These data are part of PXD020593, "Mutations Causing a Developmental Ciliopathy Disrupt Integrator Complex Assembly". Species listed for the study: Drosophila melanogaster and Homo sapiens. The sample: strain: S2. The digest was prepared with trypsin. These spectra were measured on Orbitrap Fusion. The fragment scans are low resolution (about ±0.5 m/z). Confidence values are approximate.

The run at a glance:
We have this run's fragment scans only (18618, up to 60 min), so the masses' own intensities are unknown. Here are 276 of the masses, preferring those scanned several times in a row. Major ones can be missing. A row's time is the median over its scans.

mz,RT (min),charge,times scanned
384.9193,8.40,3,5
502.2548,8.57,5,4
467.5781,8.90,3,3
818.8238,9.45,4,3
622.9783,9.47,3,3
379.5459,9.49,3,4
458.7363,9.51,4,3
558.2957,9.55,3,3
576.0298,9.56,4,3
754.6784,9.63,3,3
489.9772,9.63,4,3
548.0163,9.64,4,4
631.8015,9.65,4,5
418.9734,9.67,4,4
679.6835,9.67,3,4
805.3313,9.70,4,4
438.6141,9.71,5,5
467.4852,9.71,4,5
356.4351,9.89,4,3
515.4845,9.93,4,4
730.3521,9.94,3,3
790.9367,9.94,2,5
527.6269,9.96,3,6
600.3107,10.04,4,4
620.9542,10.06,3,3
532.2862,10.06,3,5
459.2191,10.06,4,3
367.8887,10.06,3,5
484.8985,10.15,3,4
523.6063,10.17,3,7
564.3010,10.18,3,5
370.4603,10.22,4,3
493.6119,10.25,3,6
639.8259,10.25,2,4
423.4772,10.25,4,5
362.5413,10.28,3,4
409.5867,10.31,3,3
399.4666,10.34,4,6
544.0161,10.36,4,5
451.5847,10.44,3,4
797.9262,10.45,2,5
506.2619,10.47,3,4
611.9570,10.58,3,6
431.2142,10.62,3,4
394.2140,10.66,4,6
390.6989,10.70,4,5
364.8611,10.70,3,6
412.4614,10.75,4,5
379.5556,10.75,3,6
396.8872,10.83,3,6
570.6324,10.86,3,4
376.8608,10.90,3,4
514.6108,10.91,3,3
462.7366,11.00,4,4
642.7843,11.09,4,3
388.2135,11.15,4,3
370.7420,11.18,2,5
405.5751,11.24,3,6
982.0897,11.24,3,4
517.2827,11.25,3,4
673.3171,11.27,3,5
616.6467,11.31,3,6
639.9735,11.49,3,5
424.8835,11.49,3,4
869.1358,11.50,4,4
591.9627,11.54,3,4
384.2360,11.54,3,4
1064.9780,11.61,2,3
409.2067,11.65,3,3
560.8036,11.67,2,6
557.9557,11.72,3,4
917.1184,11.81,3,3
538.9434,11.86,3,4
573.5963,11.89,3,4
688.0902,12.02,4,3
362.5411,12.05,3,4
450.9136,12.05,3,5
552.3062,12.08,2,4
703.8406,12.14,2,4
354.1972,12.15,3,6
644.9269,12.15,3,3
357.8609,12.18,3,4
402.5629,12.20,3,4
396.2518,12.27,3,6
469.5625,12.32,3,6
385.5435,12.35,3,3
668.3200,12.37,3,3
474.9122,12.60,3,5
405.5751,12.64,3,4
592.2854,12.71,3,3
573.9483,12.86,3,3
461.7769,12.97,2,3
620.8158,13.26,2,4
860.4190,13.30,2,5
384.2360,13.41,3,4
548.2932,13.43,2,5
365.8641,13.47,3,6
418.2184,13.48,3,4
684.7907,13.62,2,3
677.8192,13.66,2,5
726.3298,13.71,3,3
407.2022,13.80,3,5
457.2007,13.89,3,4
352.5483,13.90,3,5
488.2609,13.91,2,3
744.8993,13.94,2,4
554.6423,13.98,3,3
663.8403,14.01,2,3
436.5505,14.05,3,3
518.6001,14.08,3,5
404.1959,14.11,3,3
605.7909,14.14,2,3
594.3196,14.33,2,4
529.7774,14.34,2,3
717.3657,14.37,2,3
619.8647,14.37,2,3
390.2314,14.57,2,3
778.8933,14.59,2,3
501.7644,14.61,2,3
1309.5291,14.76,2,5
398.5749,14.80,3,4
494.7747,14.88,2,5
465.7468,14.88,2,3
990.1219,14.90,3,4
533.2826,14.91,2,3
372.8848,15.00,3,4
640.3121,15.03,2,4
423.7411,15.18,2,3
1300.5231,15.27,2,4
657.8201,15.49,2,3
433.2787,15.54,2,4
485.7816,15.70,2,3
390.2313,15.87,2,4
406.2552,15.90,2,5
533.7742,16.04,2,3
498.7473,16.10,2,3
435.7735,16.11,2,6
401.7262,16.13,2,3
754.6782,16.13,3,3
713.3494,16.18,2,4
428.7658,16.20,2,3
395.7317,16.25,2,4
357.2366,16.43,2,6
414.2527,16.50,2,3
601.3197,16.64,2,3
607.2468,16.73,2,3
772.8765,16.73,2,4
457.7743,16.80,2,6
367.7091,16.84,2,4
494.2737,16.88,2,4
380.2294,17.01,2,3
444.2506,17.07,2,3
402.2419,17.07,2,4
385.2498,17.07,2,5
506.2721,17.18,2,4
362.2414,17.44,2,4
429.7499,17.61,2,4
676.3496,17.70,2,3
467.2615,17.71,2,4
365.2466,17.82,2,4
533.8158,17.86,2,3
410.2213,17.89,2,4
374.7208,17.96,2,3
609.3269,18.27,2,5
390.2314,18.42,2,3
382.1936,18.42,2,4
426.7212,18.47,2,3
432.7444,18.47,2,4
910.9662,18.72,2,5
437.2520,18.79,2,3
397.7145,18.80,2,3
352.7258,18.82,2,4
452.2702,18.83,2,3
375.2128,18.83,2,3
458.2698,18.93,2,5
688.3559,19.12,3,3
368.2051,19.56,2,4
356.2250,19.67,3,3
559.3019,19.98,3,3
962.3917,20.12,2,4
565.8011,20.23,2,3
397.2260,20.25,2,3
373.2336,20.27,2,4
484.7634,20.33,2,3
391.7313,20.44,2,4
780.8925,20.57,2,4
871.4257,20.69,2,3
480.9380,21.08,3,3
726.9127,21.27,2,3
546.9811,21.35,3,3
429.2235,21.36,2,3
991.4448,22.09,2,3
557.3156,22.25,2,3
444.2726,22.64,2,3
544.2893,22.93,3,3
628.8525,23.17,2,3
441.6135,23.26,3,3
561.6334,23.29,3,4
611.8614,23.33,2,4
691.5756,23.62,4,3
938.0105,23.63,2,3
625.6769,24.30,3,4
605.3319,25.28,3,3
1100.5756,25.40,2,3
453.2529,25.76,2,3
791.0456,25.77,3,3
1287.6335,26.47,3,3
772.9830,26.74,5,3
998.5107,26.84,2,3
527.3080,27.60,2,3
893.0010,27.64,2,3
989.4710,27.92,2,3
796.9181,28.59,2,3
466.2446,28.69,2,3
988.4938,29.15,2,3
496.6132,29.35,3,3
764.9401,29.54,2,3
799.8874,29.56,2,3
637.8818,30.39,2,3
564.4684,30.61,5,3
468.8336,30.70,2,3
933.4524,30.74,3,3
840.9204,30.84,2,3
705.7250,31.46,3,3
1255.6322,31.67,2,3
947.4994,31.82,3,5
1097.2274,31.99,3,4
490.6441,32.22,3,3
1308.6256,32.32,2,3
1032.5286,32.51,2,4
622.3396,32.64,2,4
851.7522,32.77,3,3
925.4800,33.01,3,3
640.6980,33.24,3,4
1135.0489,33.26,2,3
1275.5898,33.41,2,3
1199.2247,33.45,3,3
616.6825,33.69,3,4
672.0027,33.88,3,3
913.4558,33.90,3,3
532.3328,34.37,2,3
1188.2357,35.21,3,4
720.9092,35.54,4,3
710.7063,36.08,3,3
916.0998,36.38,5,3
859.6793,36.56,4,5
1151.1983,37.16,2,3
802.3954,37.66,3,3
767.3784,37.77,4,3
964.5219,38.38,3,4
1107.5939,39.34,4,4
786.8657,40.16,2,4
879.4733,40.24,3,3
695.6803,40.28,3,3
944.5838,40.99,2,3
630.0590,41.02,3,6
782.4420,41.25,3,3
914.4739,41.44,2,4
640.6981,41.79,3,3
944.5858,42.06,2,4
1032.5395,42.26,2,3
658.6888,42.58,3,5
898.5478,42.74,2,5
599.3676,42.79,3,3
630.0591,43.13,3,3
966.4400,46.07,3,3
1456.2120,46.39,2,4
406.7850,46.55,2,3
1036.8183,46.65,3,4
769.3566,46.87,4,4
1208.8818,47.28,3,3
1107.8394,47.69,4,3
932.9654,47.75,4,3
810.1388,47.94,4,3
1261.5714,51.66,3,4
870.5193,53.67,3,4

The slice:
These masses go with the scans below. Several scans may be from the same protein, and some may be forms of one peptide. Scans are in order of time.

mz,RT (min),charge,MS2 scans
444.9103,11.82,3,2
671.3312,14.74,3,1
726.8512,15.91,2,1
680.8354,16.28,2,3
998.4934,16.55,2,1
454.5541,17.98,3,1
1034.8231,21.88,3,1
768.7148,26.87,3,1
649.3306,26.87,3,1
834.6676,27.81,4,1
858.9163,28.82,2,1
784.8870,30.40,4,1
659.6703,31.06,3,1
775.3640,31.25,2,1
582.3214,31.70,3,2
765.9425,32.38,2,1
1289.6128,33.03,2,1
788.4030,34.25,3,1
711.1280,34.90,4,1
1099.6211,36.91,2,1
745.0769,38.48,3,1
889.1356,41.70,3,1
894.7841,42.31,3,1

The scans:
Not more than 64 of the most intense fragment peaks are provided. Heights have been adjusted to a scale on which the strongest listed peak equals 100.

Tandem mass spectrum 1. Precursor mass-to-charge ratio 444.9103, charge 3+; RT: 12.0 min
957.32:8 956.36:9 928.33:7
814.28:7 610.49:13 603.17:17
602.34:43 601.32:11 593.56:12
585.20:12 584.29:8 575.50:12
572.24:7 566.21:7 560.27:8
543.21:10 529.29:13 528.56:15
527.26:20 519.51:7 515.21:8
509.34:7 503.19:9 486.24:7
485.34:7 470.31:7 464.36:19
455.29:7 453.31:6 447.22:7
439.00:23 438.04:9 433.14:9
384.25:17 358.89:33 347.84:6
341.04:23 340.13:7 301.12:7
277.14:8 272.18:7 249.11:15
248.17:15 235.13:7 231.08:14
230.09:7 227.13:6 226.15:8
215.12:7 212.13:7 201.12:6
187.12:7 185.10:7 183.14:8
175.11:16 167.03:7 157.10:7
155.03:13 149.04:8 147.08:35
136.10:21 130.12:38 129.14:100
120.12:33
Match: EGLFQRSSRPR
Match probability: 0.35
Competing matches: LKNISPQEFEK (prob. 0.20)
Explained peaks (best match): imm(F) 120.12; y1-H2O 157.10; y1 175.11; b2 187.12; precursor-H2O+++ 439.00; b4 447.22; b8++ 453.31; y4 515.21; y5-H2O 584.29; y10-H2O++ 593.56; y5 or y10++ 602.34

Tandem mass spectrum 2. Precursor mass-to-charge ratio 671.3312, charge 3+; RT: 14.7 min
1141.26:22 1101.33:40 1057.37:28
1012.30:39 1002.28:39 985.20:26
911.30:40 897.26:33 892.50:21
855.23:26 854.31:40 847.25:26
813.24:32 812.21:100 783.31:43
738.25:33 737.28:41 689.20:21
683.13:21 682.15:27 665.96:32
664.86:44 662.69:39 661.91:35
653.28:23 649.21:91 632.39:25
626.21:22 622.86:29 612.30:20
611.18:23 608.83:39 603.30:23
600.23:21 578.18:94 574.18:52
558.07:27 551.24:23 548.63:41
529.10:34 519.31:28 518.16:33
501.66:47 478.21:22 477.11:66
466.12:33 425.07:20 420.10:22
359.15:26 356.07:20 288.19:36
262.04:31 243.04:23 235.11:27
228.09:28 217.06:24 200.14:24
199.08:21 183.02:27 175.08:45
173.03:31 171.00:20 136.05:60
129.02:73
Match: SEM(+15.99)EGGKPVAVVYATGSSAR
Match probability: 0.99
Competing matches: none found
Explained peaks: imm(Y) 136.05; y1 175.08; b2 217.06; y2-H2O 228.09; y4 420.10; b9++ 466.12; y5 477.11; y5 isotope 478.21; b10++ 501.66; b11++ 551.24; y6 578.18; y7 649.21; b13++ 682.15; y8 812.21; y8 isotope 813.24; y9 911.30; b10 1002.28; b11 1101.33

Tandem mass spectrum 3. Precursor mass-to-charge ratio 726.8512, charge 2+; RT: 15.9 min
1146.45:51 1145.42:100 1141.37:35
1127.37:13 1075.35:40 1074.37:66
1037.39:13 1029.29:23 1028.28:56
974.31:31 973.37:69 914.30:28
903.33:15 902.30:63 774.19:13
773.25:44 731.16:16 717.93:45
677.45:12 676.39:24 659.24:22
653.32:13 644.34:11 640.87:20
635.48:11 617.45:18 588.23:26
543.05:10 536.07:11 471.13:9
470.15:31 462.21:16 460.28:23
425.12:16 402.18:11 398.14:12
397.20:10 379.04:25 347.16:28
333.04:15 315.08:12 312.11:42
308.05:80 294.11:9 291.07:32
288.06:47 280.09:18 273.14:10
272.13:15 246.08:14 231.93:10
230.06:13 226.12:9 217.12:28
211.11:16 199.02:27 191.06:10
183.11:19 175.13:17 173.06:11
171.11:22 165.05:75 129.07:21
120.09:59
Match: FC(+57.02)ATAENAQLTAR
Match probability: 0.99
Competing matches: none found
Explained peaks: y1 175.13; y2 246.08; a2 280.09; b2 308.05; y3 347.16; b3 379.04; y4 460.28; y5 588.23; y12++ 653.32; y6 659.24; precursor-H2O++ 717.93; y7 773.25; y7 isotope 774.19; y8 902.30; y8 isotope 903.33; y9 973.37; y9 isotope 974.31; y10 1074.37; y10 isotope 1075.35; y11-H2O 1127.37; y11 1145.42; y11 isotope 1146.45

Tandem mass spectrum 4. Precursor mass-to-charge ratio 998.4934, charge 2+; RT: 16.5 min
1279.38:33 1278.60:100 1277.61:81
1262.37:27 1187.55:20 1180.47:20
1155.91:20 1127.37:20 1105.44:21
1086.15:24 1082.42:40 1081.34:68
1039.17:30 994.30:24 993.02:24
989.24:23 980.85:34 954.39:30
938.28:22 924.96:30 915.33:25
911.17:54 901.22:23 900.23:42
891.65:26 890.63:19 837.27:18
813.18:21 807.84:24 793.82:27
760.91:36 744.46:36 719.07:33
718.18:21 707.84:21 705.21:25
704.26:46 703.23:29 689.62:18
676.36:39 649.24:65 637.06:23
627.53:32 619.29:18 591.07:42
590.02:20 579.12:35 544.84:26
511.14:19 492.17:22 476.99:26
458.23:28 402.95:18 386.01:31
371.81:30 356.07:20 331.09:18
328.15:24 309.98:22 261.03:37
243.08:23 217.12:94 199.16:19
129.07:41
Against scan 2, the neutral mass is about 16.00 Da lighter. Shared peaks include scan 2's b2, y7 and y9.
Match: SEMEGGKPVAVVYATGSSAR
Match probability: 0.90
Competing matches: none found
Explained peaks: b2 217.12; b4 or y5 476.99; b6 591.07; y7 649.24; y14++ 703.23; b7 719.07; y18++ 890.63; y9 911.17; b9 915.33; precursor-H2O++ 989.24; y11 1081.34; y11 isotope 1082.42; y12 1180.47; y13 1277.61

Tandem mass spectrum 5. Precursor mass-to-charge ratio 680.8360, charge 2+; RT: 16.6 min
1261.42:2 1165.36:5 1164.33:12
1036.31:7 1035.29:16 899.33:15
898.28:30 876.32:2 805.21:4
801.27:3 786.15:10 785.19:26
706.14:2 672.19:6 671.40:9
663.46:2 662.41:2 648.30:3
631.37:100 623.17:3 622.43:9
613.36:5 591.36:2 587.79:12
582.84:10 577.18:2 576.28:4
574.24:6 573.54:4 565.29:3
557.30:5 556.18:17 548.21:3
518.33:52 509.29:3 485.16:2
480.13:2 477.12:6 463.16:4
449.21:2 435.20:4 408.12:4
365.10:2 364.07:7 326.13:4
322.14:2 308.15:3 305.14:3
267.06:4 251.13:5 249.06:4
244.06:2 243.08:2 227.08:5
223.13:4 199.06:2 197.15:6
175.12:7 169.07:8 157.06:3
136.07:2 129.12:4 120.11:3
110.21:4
Match: VPEHLNDAYFR
Match probability: 0.99
Competing matches: none found
Explained peaks: imm(F) 120.11; imm(Y) 136.07; y1-H2O 157.06; a2 169.07; y1 175.12; b2 197.15; y2-NH3 305.14; b3-H2O 308.15; y2 322.14; b3 326.13; a4 435.20; b4 463.16; y3 485.16; y8++ 518.33; a5 548.21; y4 556.18; y4 isotope 557.30; b5 576.28; b5 isotope 577.18; y9++ 582.84; y10-H2O++ 622.43; y10++ 631.37; y6 785.19; y6 isotope 786.15; b7 805.21; b8 876.32; y7 898.28; y7 isotope 899.33; y8 1035.29; y8 isotope 1036.31; y9 1164.33; y9 isotope 1165.36; y10 1261.42

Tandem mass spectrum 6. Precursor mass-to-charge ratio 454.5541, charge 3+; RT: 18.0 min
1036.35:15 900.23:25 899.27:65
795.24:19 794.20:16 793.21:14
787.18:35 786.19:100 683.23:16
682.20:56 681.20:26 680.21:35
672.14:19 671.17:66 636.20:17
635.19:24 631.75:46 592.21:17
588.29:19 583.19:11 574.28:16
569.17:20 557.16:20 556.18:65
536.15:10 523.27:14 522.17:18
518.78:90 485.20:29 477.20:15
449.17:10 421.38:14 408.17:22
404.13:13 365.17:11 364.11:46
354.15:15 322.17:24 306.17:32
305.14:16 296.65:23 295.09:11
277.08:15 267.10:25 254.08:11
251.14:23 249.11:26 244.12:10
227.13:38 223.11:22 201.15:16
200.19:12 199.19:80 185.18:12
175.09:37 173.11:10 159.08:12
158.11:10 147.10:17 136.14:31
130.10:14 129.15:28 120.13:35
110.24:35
Compared with scan 5, this peptide measures about 0.98 Da heavier. Recurring here: that scan's y1, y2, y3, y4, y8++, y9++ and y10++.
Match: VPEHLN(+0.98)DAYFR
Match probability: 0.98
Competing matches: none found
Explained peaks: imm(F) 120.13; imm(Y) 136.14; y1 175.09; y2 322.17; b7++ 404.13; y3 485.20; y8++ 518.78; y4 556.18; y4 isotope 557.16; y9-H2O++ 574.28; y9++ 583.19; y10++ 631.75; y5 671.17; y5 isotope 672.14; y6 786.19; y6 isotope 787.18; y7 899.27; y7 isotope 900.23; y8 1036.35

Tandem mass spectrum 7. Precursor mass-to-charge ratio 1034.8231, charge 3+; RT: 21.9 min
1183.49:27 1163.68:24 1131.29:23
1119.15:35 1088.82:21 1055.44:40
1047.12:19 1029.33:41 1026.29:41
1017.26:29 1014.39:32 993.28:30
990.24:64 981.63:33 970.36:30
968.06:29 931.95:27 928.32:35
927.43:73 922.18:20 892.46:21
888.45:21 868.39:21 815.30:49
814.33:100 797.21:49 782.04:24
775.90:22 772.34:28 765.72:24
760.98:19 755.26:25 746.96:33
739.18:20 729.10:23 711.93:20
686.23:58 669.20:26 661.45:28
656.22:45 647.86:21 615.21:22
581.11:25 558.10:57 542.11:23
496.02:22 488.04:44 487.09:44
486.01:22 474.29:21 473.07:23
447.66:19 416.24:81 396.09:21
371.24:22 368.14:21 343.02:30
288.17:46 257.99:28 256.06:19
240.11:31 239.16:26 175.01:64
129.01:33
Match: EATDSQDSTTSPVSEQQQQQLQQAAQLR
Match probability: 0.99
Competing matches: none found
Explained peaks: y1 175.01; y2 288.17; y3 416.24; b5-H2O 486.01; y4 487.09; y5 558.10; y11++ 656.22; y6-NH3 669.20; y6 686.23; b7-H2O 729.10; b7 746.96; y7 814.33; y7 isotope 815.30; y15++ 892.46; y8 927.43; y8 isotope 928.32; y17++ 990.24; y9 1055.44; b20++ 1088.82; y10 1183.49

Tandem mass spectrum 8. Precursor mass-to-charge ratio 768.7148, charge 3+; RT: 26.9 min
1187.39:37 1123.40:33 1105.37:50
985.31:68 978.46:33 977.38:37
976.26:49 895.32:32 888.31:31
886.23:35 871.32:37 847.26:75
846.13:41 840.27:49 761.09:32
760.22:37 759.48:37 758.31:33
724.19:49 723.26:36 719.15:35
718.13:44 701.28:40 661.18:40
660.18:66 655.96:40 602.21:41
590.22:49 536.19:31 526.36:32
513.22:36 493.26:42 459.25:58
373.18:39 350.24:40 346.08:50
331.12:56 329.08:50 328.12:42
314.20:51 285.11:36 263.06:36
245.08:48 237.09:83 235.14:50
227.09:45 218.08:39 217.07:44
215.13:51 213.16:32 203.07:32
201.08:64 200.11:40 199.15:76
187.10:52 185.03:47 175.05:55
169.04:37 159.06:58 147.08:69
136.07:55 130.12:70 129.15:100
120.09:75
Match: VYIHFPNNLTEEEQMLQAK
Match probability: 0.99
Competing matches: none found
Explained peaks: imm(F) 120.09; imm(Y) 136.07; y1 147.08; b2 263.06; y3 346.08; y4 459.25; b8++ 493.26; b4 513.22; y5 590.22; b5 or y11++ 660.18; y6 718.13; y7 847.26; b7 871.32; y8 976.26; y8 isotope 977.38; b8 985.31; y9 1105.37

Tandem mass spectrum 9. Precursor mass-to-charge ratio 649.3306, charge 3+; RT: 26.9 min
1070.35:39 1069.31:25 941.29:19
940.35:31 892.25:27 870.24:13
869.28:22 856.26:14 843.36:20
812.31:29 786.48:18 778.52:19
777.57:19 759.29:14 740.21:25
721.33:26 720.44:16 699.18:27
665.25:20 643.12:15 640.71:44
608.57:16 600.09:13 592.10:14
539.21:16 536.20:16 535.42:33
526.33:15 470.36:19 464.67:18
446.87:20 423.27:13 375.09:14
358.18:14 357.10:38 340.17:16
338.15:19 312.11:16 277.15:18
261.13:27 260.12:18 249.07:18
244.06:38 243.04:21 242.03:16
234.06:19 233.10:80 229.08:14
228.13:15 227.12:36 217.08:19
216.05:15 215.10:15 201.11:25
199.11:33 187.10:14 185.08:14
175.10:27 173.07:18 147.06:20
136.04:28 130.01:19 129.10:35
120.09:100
Match: FINEILFEAESNNLHR
Match probability: 0.99
Competing matches: none found
Explained peaks: imm(F) 120.09; y1 175.10; a2 233.10; b2-H2O 243.04; b2 261.13; y2 312.11; y9+++ or b3-H2O 357.10; b3 375.09; y9++ 535.42; y4 539.21; y10++ 608.57; y11++ 665.25; y6 740.21; y13++ 786.48; y14++ 843.36; y7 869.28; y7 isotope 870.24; y8 940.35; y8 isotope 941.29; y9 1069.31

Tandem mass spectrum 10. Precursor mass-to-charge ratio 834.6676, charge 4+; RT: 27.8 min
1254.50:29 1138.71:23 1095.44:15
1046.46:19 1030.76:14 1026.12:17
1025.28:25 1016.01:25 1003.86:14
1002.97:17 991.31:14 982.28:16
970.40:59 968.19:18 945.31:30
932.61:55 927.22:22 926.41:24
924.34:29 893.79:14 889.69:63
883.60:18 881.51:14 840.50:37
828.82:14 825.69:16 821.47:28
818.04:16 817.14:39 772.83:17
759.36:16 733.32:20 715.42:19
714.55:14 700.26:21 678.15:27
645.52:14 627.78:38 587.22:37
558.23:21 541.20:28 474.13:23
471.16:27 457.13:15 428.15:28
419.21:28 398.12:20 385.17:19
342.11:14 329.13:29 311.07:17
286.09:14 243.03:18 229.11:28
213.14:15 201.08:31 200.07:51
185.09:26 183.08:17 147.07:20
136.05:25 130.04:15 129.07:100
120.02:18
Match: AKEVIEFGGENIDFDKDGYNGLSHLINNVK
Match probability: 0.99
Competing matches: none found
Explained peaks: imm(F) 120.02; y1-H2O 129.07; imm(Y) 136.05; y1 147.07; b2 200.07; b3-H2O 311.07; b3 329.13; y3-H2O 342.11; y7++ 419.21; b4 428.15; y4-NH3 457.13; y4 474.13; b5 541.20; y5 587.22; y17+++ 645.52; y6 700.26; y22+++ 821.47; y23+++ 840.50; y24+++ 889.69; y16++ 893.79; y8 924.34; y25+++ 932.61; b17-H2O++ 945.31; y26+++ 970.40; y18-H2O++ 1016.01; y20++ 1138.71

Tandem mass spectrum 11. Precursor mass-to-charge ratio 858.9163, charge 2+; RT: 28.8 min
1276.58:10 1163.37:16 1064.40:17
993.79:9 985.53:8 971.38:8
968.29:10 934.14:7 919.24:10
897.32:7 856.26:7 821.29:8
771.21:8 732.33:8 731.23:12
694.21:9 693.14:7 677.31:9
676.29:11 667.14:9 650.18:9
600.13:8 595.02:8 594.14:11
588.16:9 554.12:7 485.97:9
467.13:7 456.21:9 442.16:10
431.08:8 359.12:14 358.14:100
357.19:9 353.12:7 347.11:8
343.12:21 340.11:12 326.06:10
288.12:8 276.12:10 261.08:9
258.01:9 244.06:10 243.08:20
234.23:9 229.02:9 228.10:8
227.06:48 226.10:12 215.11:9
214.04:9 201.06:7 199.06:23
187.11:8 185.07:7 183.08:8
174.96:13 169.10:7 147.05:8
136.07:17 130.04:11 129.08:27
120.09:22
Match: FKYNNPGFEYVPEL
Match probability: 0.90
Competing matches: none found
Explained peaks: imm(Y) 136.07; y2-H2O 243.08; b2-H2O 258.01; y2 261.08; b2 276.12; y3-H2O 340.11; y3 358.14; y3 isotope 359.12; b5-NH3 650.18; b5 667.14; y6-H2O 731.23; b7 821.29; b8 968.29

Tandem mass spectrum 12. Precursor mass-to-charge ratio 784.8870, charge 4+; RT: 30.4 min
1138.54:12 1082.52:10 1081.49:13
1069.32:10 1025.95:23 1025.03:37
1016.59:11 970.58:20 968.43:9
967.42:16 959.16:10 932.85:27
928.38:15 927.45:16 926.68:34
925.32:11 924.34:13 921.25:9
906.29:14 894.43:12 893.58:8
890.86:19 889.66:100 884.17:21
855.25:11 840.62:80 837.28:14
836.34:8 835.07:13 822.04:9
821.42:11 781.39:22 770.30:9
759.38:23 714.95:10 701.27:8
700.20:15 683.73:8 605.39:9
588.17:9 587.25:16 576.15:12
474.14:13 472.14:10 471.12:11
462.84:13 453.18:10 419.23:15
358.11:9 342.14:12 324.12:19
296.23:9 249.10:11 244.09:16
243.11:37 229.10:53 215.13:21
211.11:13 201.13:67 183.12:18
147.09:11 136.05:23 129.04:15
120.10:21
Against scan 10, this peptide measures about 199.12 Da lighter. Shared peaks include that scan's y4, y5, y6, y7++, y8, y20++, y23+++ and y24+++. Moved by the same mass: that scan's b4 to 229.10 (b2 here), b5 to 342.14 (b3 here).
Match: EVIEFGGENIDFDKDGYNGLSHLINNVK
Match probability: 0.99
Competing matches: none found
Explained peaks: imm(F) 120.10; y1-H2O 129.04; imm(Y) 136.05; y1 147.09; a2 201.13; b2-H2O 211.11; b2 229.10; b3-H2O 324.12; b3 342.14; y7++ 419.23; b4-H2O 453.18; y8++ 462.84; b4 471.12; y4 474.14; y5 587.25; y6 700.20; y6 isotope 701.27; y13++ 714.95; y15++ 836.34; y7 837.28; y23+++ 840.62; y24+++ 889.66; y8 924.34; b25+++ 926.68; y17++ 967.42; y18++ 1025.03; y19++ 1081.49; y20++ 1138.54

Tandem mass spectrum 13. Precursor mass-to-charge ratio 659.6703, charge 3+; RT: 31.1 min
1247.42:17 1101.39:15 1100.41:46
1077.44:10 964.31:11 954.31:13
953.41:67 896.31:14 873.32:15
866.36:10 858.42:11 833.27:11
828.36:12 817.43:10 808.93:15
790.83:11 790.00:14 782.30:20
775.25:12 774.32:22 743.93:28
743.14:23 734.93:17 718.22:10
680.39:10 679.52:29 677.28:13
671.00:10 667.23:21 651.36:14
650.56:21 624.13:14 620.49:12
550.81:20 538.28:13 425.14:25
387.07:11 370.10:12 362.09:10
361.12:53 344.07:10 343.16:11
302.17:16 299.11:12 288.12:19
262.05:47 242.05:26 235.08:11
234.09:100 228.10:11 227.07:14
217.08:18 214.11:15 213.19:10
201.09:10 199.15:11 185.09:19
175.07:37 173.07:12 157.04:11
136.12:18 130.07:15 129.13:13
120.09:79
Match: NFVLQQFFGNDELHLR
Match probability: 0.99
Competing matches: none found
Explained peaks: imm(F) 120.09; y1-H2O 157.04; y1 175.07; y3++ 213.19; a2 234.09; b2 262.05; y2 288.12; b3-H2O 343.16; b3 361.12; b3 isotope 362.09; y3 425.14; y4 538.28; y9++ 550.81; y10++ 624.13; y5 667.23; y6 782.30; y13++ 808.93; y14++ 858.42; y7 896.31; y8 953.41; y8 isotope 954.31; y9 1100.41; y9 isotope 1101.39; y10 1247.42

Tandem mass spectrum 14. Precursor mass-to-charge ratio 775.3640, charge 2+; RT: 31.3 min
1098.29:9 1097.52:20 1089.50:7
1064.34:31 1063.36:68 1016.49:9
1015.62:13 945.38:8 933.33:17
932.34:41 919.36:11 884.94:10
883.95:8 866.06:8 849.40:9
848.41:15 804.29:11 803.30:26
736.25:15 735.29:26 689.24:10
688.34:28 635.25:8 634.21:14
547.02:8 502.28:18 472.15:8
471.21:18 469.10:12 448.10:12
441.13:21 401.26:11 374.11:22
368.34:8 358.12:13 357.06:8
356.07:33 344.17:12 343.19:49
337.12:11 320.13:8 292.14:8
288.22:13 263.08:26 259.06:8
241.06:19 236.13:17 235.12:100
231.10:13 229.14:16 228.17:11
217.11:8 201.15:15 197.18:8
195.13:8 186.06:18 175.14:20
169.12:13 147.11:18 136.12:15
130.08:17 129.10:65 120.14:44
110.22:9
Match: EEDIMEDWTIIR
Match probability: 0.99
Competing matches: none found
Explained peaks: y1 175.14; a2 231.10; b2-H2O 241.06; b2 259.06; y2 288.22; b3-H2O 356.07; b3-H2O isotope 357.06; b3 374.11; y3 401.26; b4-H2O 469.10; y4 502.28; y5 688.34; y5 isotope 689.24; y6 803.30; y6 isotope 804.29; y7 932.34; y7 isotope 933.33; y8 1063.36; y8 isotope 1064.34

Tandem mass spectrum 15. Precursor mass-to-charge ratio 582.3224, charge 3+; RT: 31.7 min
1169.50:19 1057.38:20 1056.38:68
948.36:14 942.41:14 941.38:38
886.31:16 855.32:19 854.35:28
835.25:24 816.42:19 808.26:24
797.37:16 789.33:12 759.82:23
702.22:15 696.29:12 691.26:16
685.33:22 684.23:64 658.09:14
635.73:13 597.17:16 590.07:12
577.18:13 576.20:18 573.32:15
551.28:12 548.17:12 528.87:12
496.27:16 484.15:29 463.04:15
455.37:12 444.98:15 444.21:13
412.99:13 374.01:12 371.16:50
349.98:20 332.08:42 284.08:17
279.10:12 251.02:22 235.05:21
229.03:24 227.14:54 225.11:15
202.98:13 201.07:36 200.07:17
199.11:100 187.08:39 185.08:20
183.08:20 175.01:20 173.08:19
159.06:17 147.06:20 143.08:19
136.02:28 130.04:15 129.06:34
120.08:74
Match: ILDSFLDSGISLISHK
Match probability: 0.99
Competing matches: none found
Explained peaks: imm(F) 120.08; y1-H2O 129.06; y1 147.06; a2 199.11; b2 227.14; y2 284.08; y3 371.16; y4 484.15; y10++ 528.87; y5 597.17; y6 684.23; y6 isotope 685.33; y13++ 702.22; y14++ 759.82; y7 797.37; y15++ 816.42; y8 854.35; y8 isotope 855.32; y9 941.38; y9 isotope 942.41; b9 948.36; y10 1056.38; y10 isotope 1057.38; y11 1169.50

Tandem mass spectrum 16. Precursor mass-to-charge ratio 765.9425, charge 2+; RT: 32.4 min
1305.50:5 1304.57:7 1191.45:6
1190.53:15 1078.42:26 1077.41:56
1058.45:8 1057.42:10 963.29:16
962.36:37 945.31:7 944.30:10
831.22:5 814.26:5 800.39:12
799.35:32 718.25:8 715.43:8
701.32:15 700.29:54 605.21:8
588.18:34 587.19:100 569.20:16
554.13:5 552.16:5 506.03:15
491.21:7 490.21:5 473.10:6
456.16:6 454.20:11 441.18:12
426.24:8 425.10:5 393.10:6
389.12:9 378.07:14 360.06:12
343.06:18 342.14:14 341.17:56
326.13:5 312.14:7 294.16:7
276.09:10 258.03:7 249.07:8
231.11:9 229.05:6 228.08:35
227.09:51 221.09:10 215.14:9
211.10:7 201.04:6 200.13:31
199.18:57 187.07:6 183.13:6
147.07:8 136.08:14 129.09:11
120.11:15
Match: LLNLDYVLPTIEK
Match probability: 0.99
Competing matches: none found
Explained peaks: imm(Y) 136.08; y1 147.07; a2 199.18; b2 227.09; y2-H2O 258.03; y2 276.09; b3 341.17; y3 389.12; a4 426.24; b4 454.20; y4-NH3 473.10; y4 490.21; b5-NH3 552.16; b5 569.20; y5 587.19; y5 isotope 588.18; y6 700.29; y6 isotope 701.32; y7 799.35; y7 isotope 800.39; b7-NH3 814.26; b7 831.22; b8 944.30; y8 962.36; y8 isotope 963.29; y9 1077.41; y9 isotope 1078.42; y10 1190.53; y10 isotope 1191.45; y11 1304.57; y11 isotope 1305.50

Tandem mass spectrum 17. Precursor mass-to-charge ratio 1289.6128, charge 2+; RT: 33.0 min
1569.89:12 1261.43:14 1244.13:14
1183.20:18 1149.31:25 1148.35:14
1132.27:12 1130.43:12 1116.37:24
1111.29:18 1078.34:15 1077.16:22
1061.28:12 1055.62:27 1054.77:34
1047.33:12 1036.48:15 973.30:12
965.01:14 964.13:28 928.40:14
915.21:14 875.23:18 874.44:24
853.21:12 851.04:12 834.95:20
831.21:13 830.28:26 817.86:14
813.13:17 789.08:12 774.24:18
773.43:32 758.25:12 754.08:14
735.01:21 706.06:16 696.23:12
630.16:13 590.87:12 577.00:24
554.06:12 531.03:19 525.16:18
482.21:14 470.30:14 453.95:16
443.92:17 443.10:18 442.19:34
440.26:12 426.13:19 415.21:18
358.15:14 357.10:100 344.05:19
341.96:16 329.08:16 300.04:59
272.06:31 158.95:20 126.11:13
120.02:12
Match: WIGLPANSTETFLALEEENC(+57.02)QR
Match probability: 0.90
Competing matches: none found
Explained peaks: imm(F) 120.02; a2 272.06; b2 300.04; a3 329.08; b3 357.10; b3 isotope 358.15; a4 442.19; b4 470.30; y4 577.00; y5 706.06; b7-NH3 735.01; y6 834.95; y7 964.13; y7 isotope 965.01; y18++ 1054.77; y8 1077.16; y8 isotope 1078.34; y19++ 1111.29; y9 1148.35; y10 1261.43

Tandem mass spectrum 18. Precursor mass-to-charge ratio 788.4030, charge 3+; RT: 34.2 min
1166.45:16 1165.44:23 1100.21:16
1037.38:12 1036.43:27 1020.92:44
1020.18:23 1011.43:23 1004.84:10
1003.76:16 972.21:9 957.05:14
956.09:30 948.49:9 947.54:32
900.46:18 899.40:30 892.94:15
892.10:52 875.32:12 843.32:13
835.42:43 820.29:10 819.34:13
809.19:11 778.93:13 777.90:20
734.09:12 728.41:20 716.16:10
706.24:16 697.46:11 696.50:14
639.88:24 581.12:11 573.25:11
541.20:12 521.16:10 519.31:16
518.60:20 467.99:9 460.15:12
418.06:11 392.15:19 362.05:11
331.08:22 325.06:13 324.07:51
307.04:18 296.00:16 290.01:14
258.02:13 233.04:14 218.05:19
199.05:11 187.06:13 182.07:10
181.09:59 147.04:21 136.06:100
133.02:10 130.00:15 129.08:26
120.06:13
Match: YC(+57.02)EQLDYLIEHGGVILELAK
Match probability: 0.99
Competing matches: none found
Explained peaks: imm(Y) 136.06; y1 147.04; y2 218.05; a2 296.00; b2 324.07; y3 331.08; y4 460.15; y10++ 518.60; y5 573.25; b4 581.12; y12++ 639.88; y13++ 696.50; y19+++ 734.09; y14++ 777.90; b6 809.19; y15++ 835.42; y16++ 892.10; y9 899.40; y9 isotope 900.46; y17++ 956.09; b7 972.21; y18++ 1020.92; y10 1036.43; y10 isotope 1037.38; y11 1165.44; y11 isotope 1166.45

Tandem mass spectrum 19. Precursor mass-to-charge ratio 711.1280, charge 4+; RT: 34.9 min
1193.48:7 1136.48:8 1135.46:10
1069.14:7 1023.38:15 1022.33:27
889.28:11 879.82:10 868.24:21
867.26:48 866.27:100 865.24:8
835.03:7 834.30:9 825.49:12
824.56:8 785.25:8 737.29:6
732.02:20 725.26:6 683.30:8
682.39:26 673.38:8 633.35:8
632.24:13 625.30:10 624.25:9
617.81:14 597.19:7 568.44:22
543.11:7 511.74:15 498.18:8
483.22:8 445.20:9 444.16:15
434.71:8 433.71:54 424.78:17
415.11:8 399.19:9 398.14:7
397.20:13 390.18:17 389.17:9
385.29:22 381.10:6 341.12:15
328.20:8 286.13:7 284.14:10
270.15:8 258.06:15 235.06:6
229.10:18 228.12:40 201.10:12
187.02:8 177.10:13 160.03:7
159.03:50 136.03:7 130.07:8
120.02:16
Match: INLPGELGAAEGAWVEVIGVPHGADTLR
Match probability: 0.99
Competing matches: none found
Explained peaks: imm(W) 159.03; b2 228.12; y2-H2O 270.15; b3 341.12; y7++ 385.29; y3 389.17; y8++ 433.71; y9++ 483.22; y10++ 511.74; y12++ 617.81; b6 624.25; y6 632.24; y13++ 682.39; y14++ 732.02; b7 737.29; b9 865.24; y8 866.27; y8 isotope 867.26; y17++ 889.28; y10 1022.33; y10 isotope 1023.38; y11 1135.46; y11 isotope 1136.48; b13 1193.48

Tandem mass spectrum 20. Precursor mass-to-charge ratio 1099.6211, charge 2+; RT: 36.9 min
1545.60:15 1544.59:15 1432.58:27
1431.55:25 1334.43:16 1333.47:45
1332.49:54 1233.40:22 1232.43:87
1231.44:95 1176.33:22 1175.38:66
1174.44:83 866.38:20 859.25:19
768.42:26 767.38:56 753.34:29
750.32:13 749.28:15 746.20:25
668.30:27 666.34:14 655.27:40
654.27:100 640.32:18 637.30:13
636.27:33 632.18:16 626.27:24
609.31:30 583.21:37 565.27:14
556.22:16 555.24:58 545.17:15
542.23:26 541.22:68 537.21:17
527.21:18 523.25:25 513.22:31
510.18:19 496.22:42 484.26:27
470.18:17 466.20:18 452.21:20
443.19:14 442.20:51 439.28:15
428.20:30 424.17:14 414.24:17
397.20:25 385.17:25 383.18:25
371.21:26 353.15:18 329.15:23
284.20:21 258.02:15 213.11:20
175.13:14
Match: VLASGLLLVTGPFALNSC(+57.02)PLR
Match probability: 0.99
Competing matches: none found
Explained peaks: y1 175.13; b2 213.11; b3 284.20; b4-H2O 353.15; b4 371.21; y3 385.17; b5 428.20; a6 513.22; b6-H2O 523.25; y4-H2O 527.21; b6 541.22; b6 isotope 542.23; y4 545.17; a7 626.27; y5 632.18; b7-H2O 636.27; b7-H2O isotope 637.30; b7 654.27; b7 isotope 655.27; y6 746.20; b8-H2O 749.28; b8 767.38; b8 isotope 768.42; y7 859.25; b9 866.38; y10 1174.44; y10 isotope 1175.38; y11 1231.44; y11 isotope 1232.43; y12 1332.49; y12 isotope 1333.47; y13 1431.55; y13 isotope 1432.58; y14 1544.59; y14 isotope 1545.60

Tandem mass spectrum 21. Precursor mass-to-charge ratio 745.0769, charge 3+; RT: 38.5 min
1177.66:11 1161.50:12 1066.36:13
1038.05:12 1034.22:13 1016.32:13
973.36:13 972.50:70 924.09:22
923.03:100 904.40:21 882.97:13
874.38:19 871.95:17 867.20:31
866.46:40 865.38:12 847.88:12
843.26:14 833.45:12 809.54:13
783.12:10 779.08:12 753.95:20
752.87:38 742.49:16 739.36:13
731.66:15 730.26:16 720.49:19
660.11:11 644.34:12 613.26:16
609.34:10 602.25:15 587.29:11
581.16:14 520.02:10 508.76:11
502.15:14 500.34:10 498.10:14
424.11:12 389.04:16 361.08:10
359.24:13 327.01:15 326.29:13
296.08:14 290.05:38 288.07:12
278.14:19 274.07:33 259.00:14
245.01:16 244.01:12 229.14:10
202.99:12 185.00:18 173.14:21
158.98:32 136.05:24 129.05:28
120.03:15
Match: TGMVLNITELKEAIETVIMK
Match probability: 0.99
Competing matches: none found
Explained peaks: y1-H2O 129.05; b2 158.98; y2 278.14; b3 290.05; y5++ 296.08; b4 389.04; b5 502.15; y10++ 581.16; y13++ 752.87; y14++ 809.54; y7 833.45; y15++ 866.46; y8 904.40; y16++ 923.03; y17++ 972.50; y18++ 1038.05; y10 1161.50

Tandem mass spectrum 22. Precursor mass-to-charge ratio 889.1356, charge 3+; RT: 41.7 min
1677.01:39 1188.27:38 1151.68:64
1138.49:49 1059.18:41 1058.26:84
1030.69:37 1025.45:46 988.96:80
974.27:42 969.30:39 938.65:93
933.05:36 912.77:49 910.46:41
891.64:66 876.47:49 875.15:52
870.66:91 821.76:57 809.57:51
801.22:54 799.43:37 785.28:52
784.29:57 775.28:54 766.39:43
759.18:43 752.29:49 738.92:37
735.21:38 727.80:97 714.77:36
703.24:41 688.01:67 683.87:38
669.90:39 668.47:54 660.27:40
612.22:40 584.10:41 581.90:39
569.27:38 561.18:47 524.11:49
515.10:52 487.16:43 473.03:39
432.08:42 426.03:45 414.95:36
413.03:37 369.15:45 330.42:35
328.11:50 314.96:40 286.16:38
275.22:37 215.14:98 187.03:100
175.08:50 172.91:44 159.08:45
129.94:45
Match: unknown

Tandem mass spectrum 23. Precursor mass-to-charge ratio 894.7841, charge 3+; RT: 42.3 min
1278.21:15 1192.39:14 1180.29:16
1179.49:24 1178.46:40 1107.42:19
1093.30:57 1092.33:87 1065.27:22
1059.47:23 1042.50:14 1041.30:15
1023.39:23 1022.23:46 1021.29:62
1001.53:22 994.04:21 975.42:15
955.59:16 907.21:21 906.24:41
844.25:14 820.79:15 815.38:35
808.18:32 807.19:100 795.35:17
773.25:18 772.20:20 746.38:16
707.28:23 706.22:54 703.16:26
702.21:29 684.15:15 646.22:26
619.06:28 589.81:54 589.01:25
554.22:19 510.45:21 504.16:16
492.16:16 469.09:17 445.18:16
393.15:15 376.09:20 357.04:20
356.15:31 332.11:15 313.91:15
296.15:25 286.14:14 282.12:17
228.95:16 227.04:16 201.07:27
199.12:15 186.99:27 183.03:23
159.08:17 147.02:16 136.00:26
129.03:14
Match: LDGSSEIIYEALISVADVTSDQSAAK
Match probability: 0.99
Competing matches: none found
Explained peaks: imm(Y) 136.00; y1 147.02; a2 or y2-NH3 201.07; b2 228.95; y4 376.09; y5 504.16; b6 589.01; b11++ 589.81; y6 619.06; b7-H2O 684.15; b7 702.21; y7 706.22; y7 isotope 707.28; b14++ 746.38; y8 807.19; y8 isotope 808.18; b8 815.38; y9 906.24; y9 isotope 907.21; y10 1021.29; y10 isotope 1022.23; y11 1092.33; y11 isotope 1093.30; b10 1107.42; b11 1178.46; b11 isotope 1179.49

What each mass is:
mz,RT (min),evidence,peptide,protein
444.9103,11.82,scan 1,EGLFQRSSRPR (only a guess),-
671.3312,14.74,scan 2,SEM(+15.99)EGGKPVAVVYATGSSAR,Dp
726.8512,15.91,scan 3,FC(+57.02)ATAENAQLTAR,vir
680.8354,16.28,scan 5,VPEHLNDAYFR,RpL6
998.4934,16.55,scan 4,SEMEGGKPVAVVYATGSSAR,Dp
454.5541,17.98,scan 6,VPEHLN(+0.98)DAYFR,RpL6
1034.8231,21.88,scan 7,EATDSQDSTTSPVSEQQQQQLQQAAQLR,Lint-O
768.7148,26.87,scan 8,VYIHFPNNLTEEEQMLQAK,Nelf-E
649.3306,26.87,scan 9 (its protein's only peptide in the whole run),FINEILFEAESNNLHR,GM10231p (Q9VSB8) (rests on one peptide)
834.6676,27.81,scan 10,AKEVIEFGGENIDFDKDGYNGLSHLINNVK,RPA3
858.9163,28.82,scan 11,FKYNNPGFEYVPEL,Regulatory protein zeste (A0A0B4KFV4)
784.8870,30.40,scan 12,EVIEFGGENIDFDKDGYNGLSHLINNVK,RPA3
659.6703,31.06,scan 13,NFVLQQFFGNDELHLR,vir
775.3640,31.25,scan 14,EEDIMEDWTIIR,Brms1
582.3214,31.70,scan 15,ILDSFLDSGISLISHK,vir
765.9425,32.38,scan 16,LLNLDYVLPTIEK,RE13429p (Q8IGW2)
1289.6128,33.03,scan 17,WIGLPANSTETFLALEEENC(+57.02)QR,Dp
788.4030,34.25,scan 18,YC(+57.02)EQLDYLIEHGGVILELAK,vir
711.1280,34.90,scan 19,INLPGELGAAEGAWVEVIGVPHGADTLR,RPA3
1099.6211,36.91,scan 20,VLASGLLLVTGPFALNSC(+57.02)PLR,RpL6
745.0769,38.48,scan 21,TGMVLNITELKEAIETVIMK,pr
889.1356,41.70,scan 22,unassigned,-
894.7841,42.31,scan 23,LDGSSEIIYEALISVADVTSDQSAAK,Regulatory protein zeste (A0A0B4KFV4)

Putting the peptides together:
- Scans 2, 4 and 17: 2 peptides of Transcription factor Dp (Dp, Q24318). These scans cover residues 36-55 and 241-262 of its 445 residues.
- Scans 3, 13, 15 and 18: 4 peptides of Protein virilizer (vir, Q9W1R5). These scans cover residues 475-490, 957-976, 1374-1389 and 1618-1630 of its 1854 residues.
- Scans 5, 6 and 20: 2 peptides of Large ribosomal subunit protein eL6 (RpL6, Q9V9W3). These scans cover residues 137-157 and 178-188 of its 262 residues.
- Scans 10, 12 and 19: 3 peptides of GEO08380p1 (RPA3, Q9VYW3). These scans cover residues 49-106 of its 112 residues.
- Scans 11 and 23: 2 peptides of Regulatory protein zeste (Dmel\CG15107, A0A0B4KFV4). These scans cover residues 173-198 and 230-243 of its 243 residues.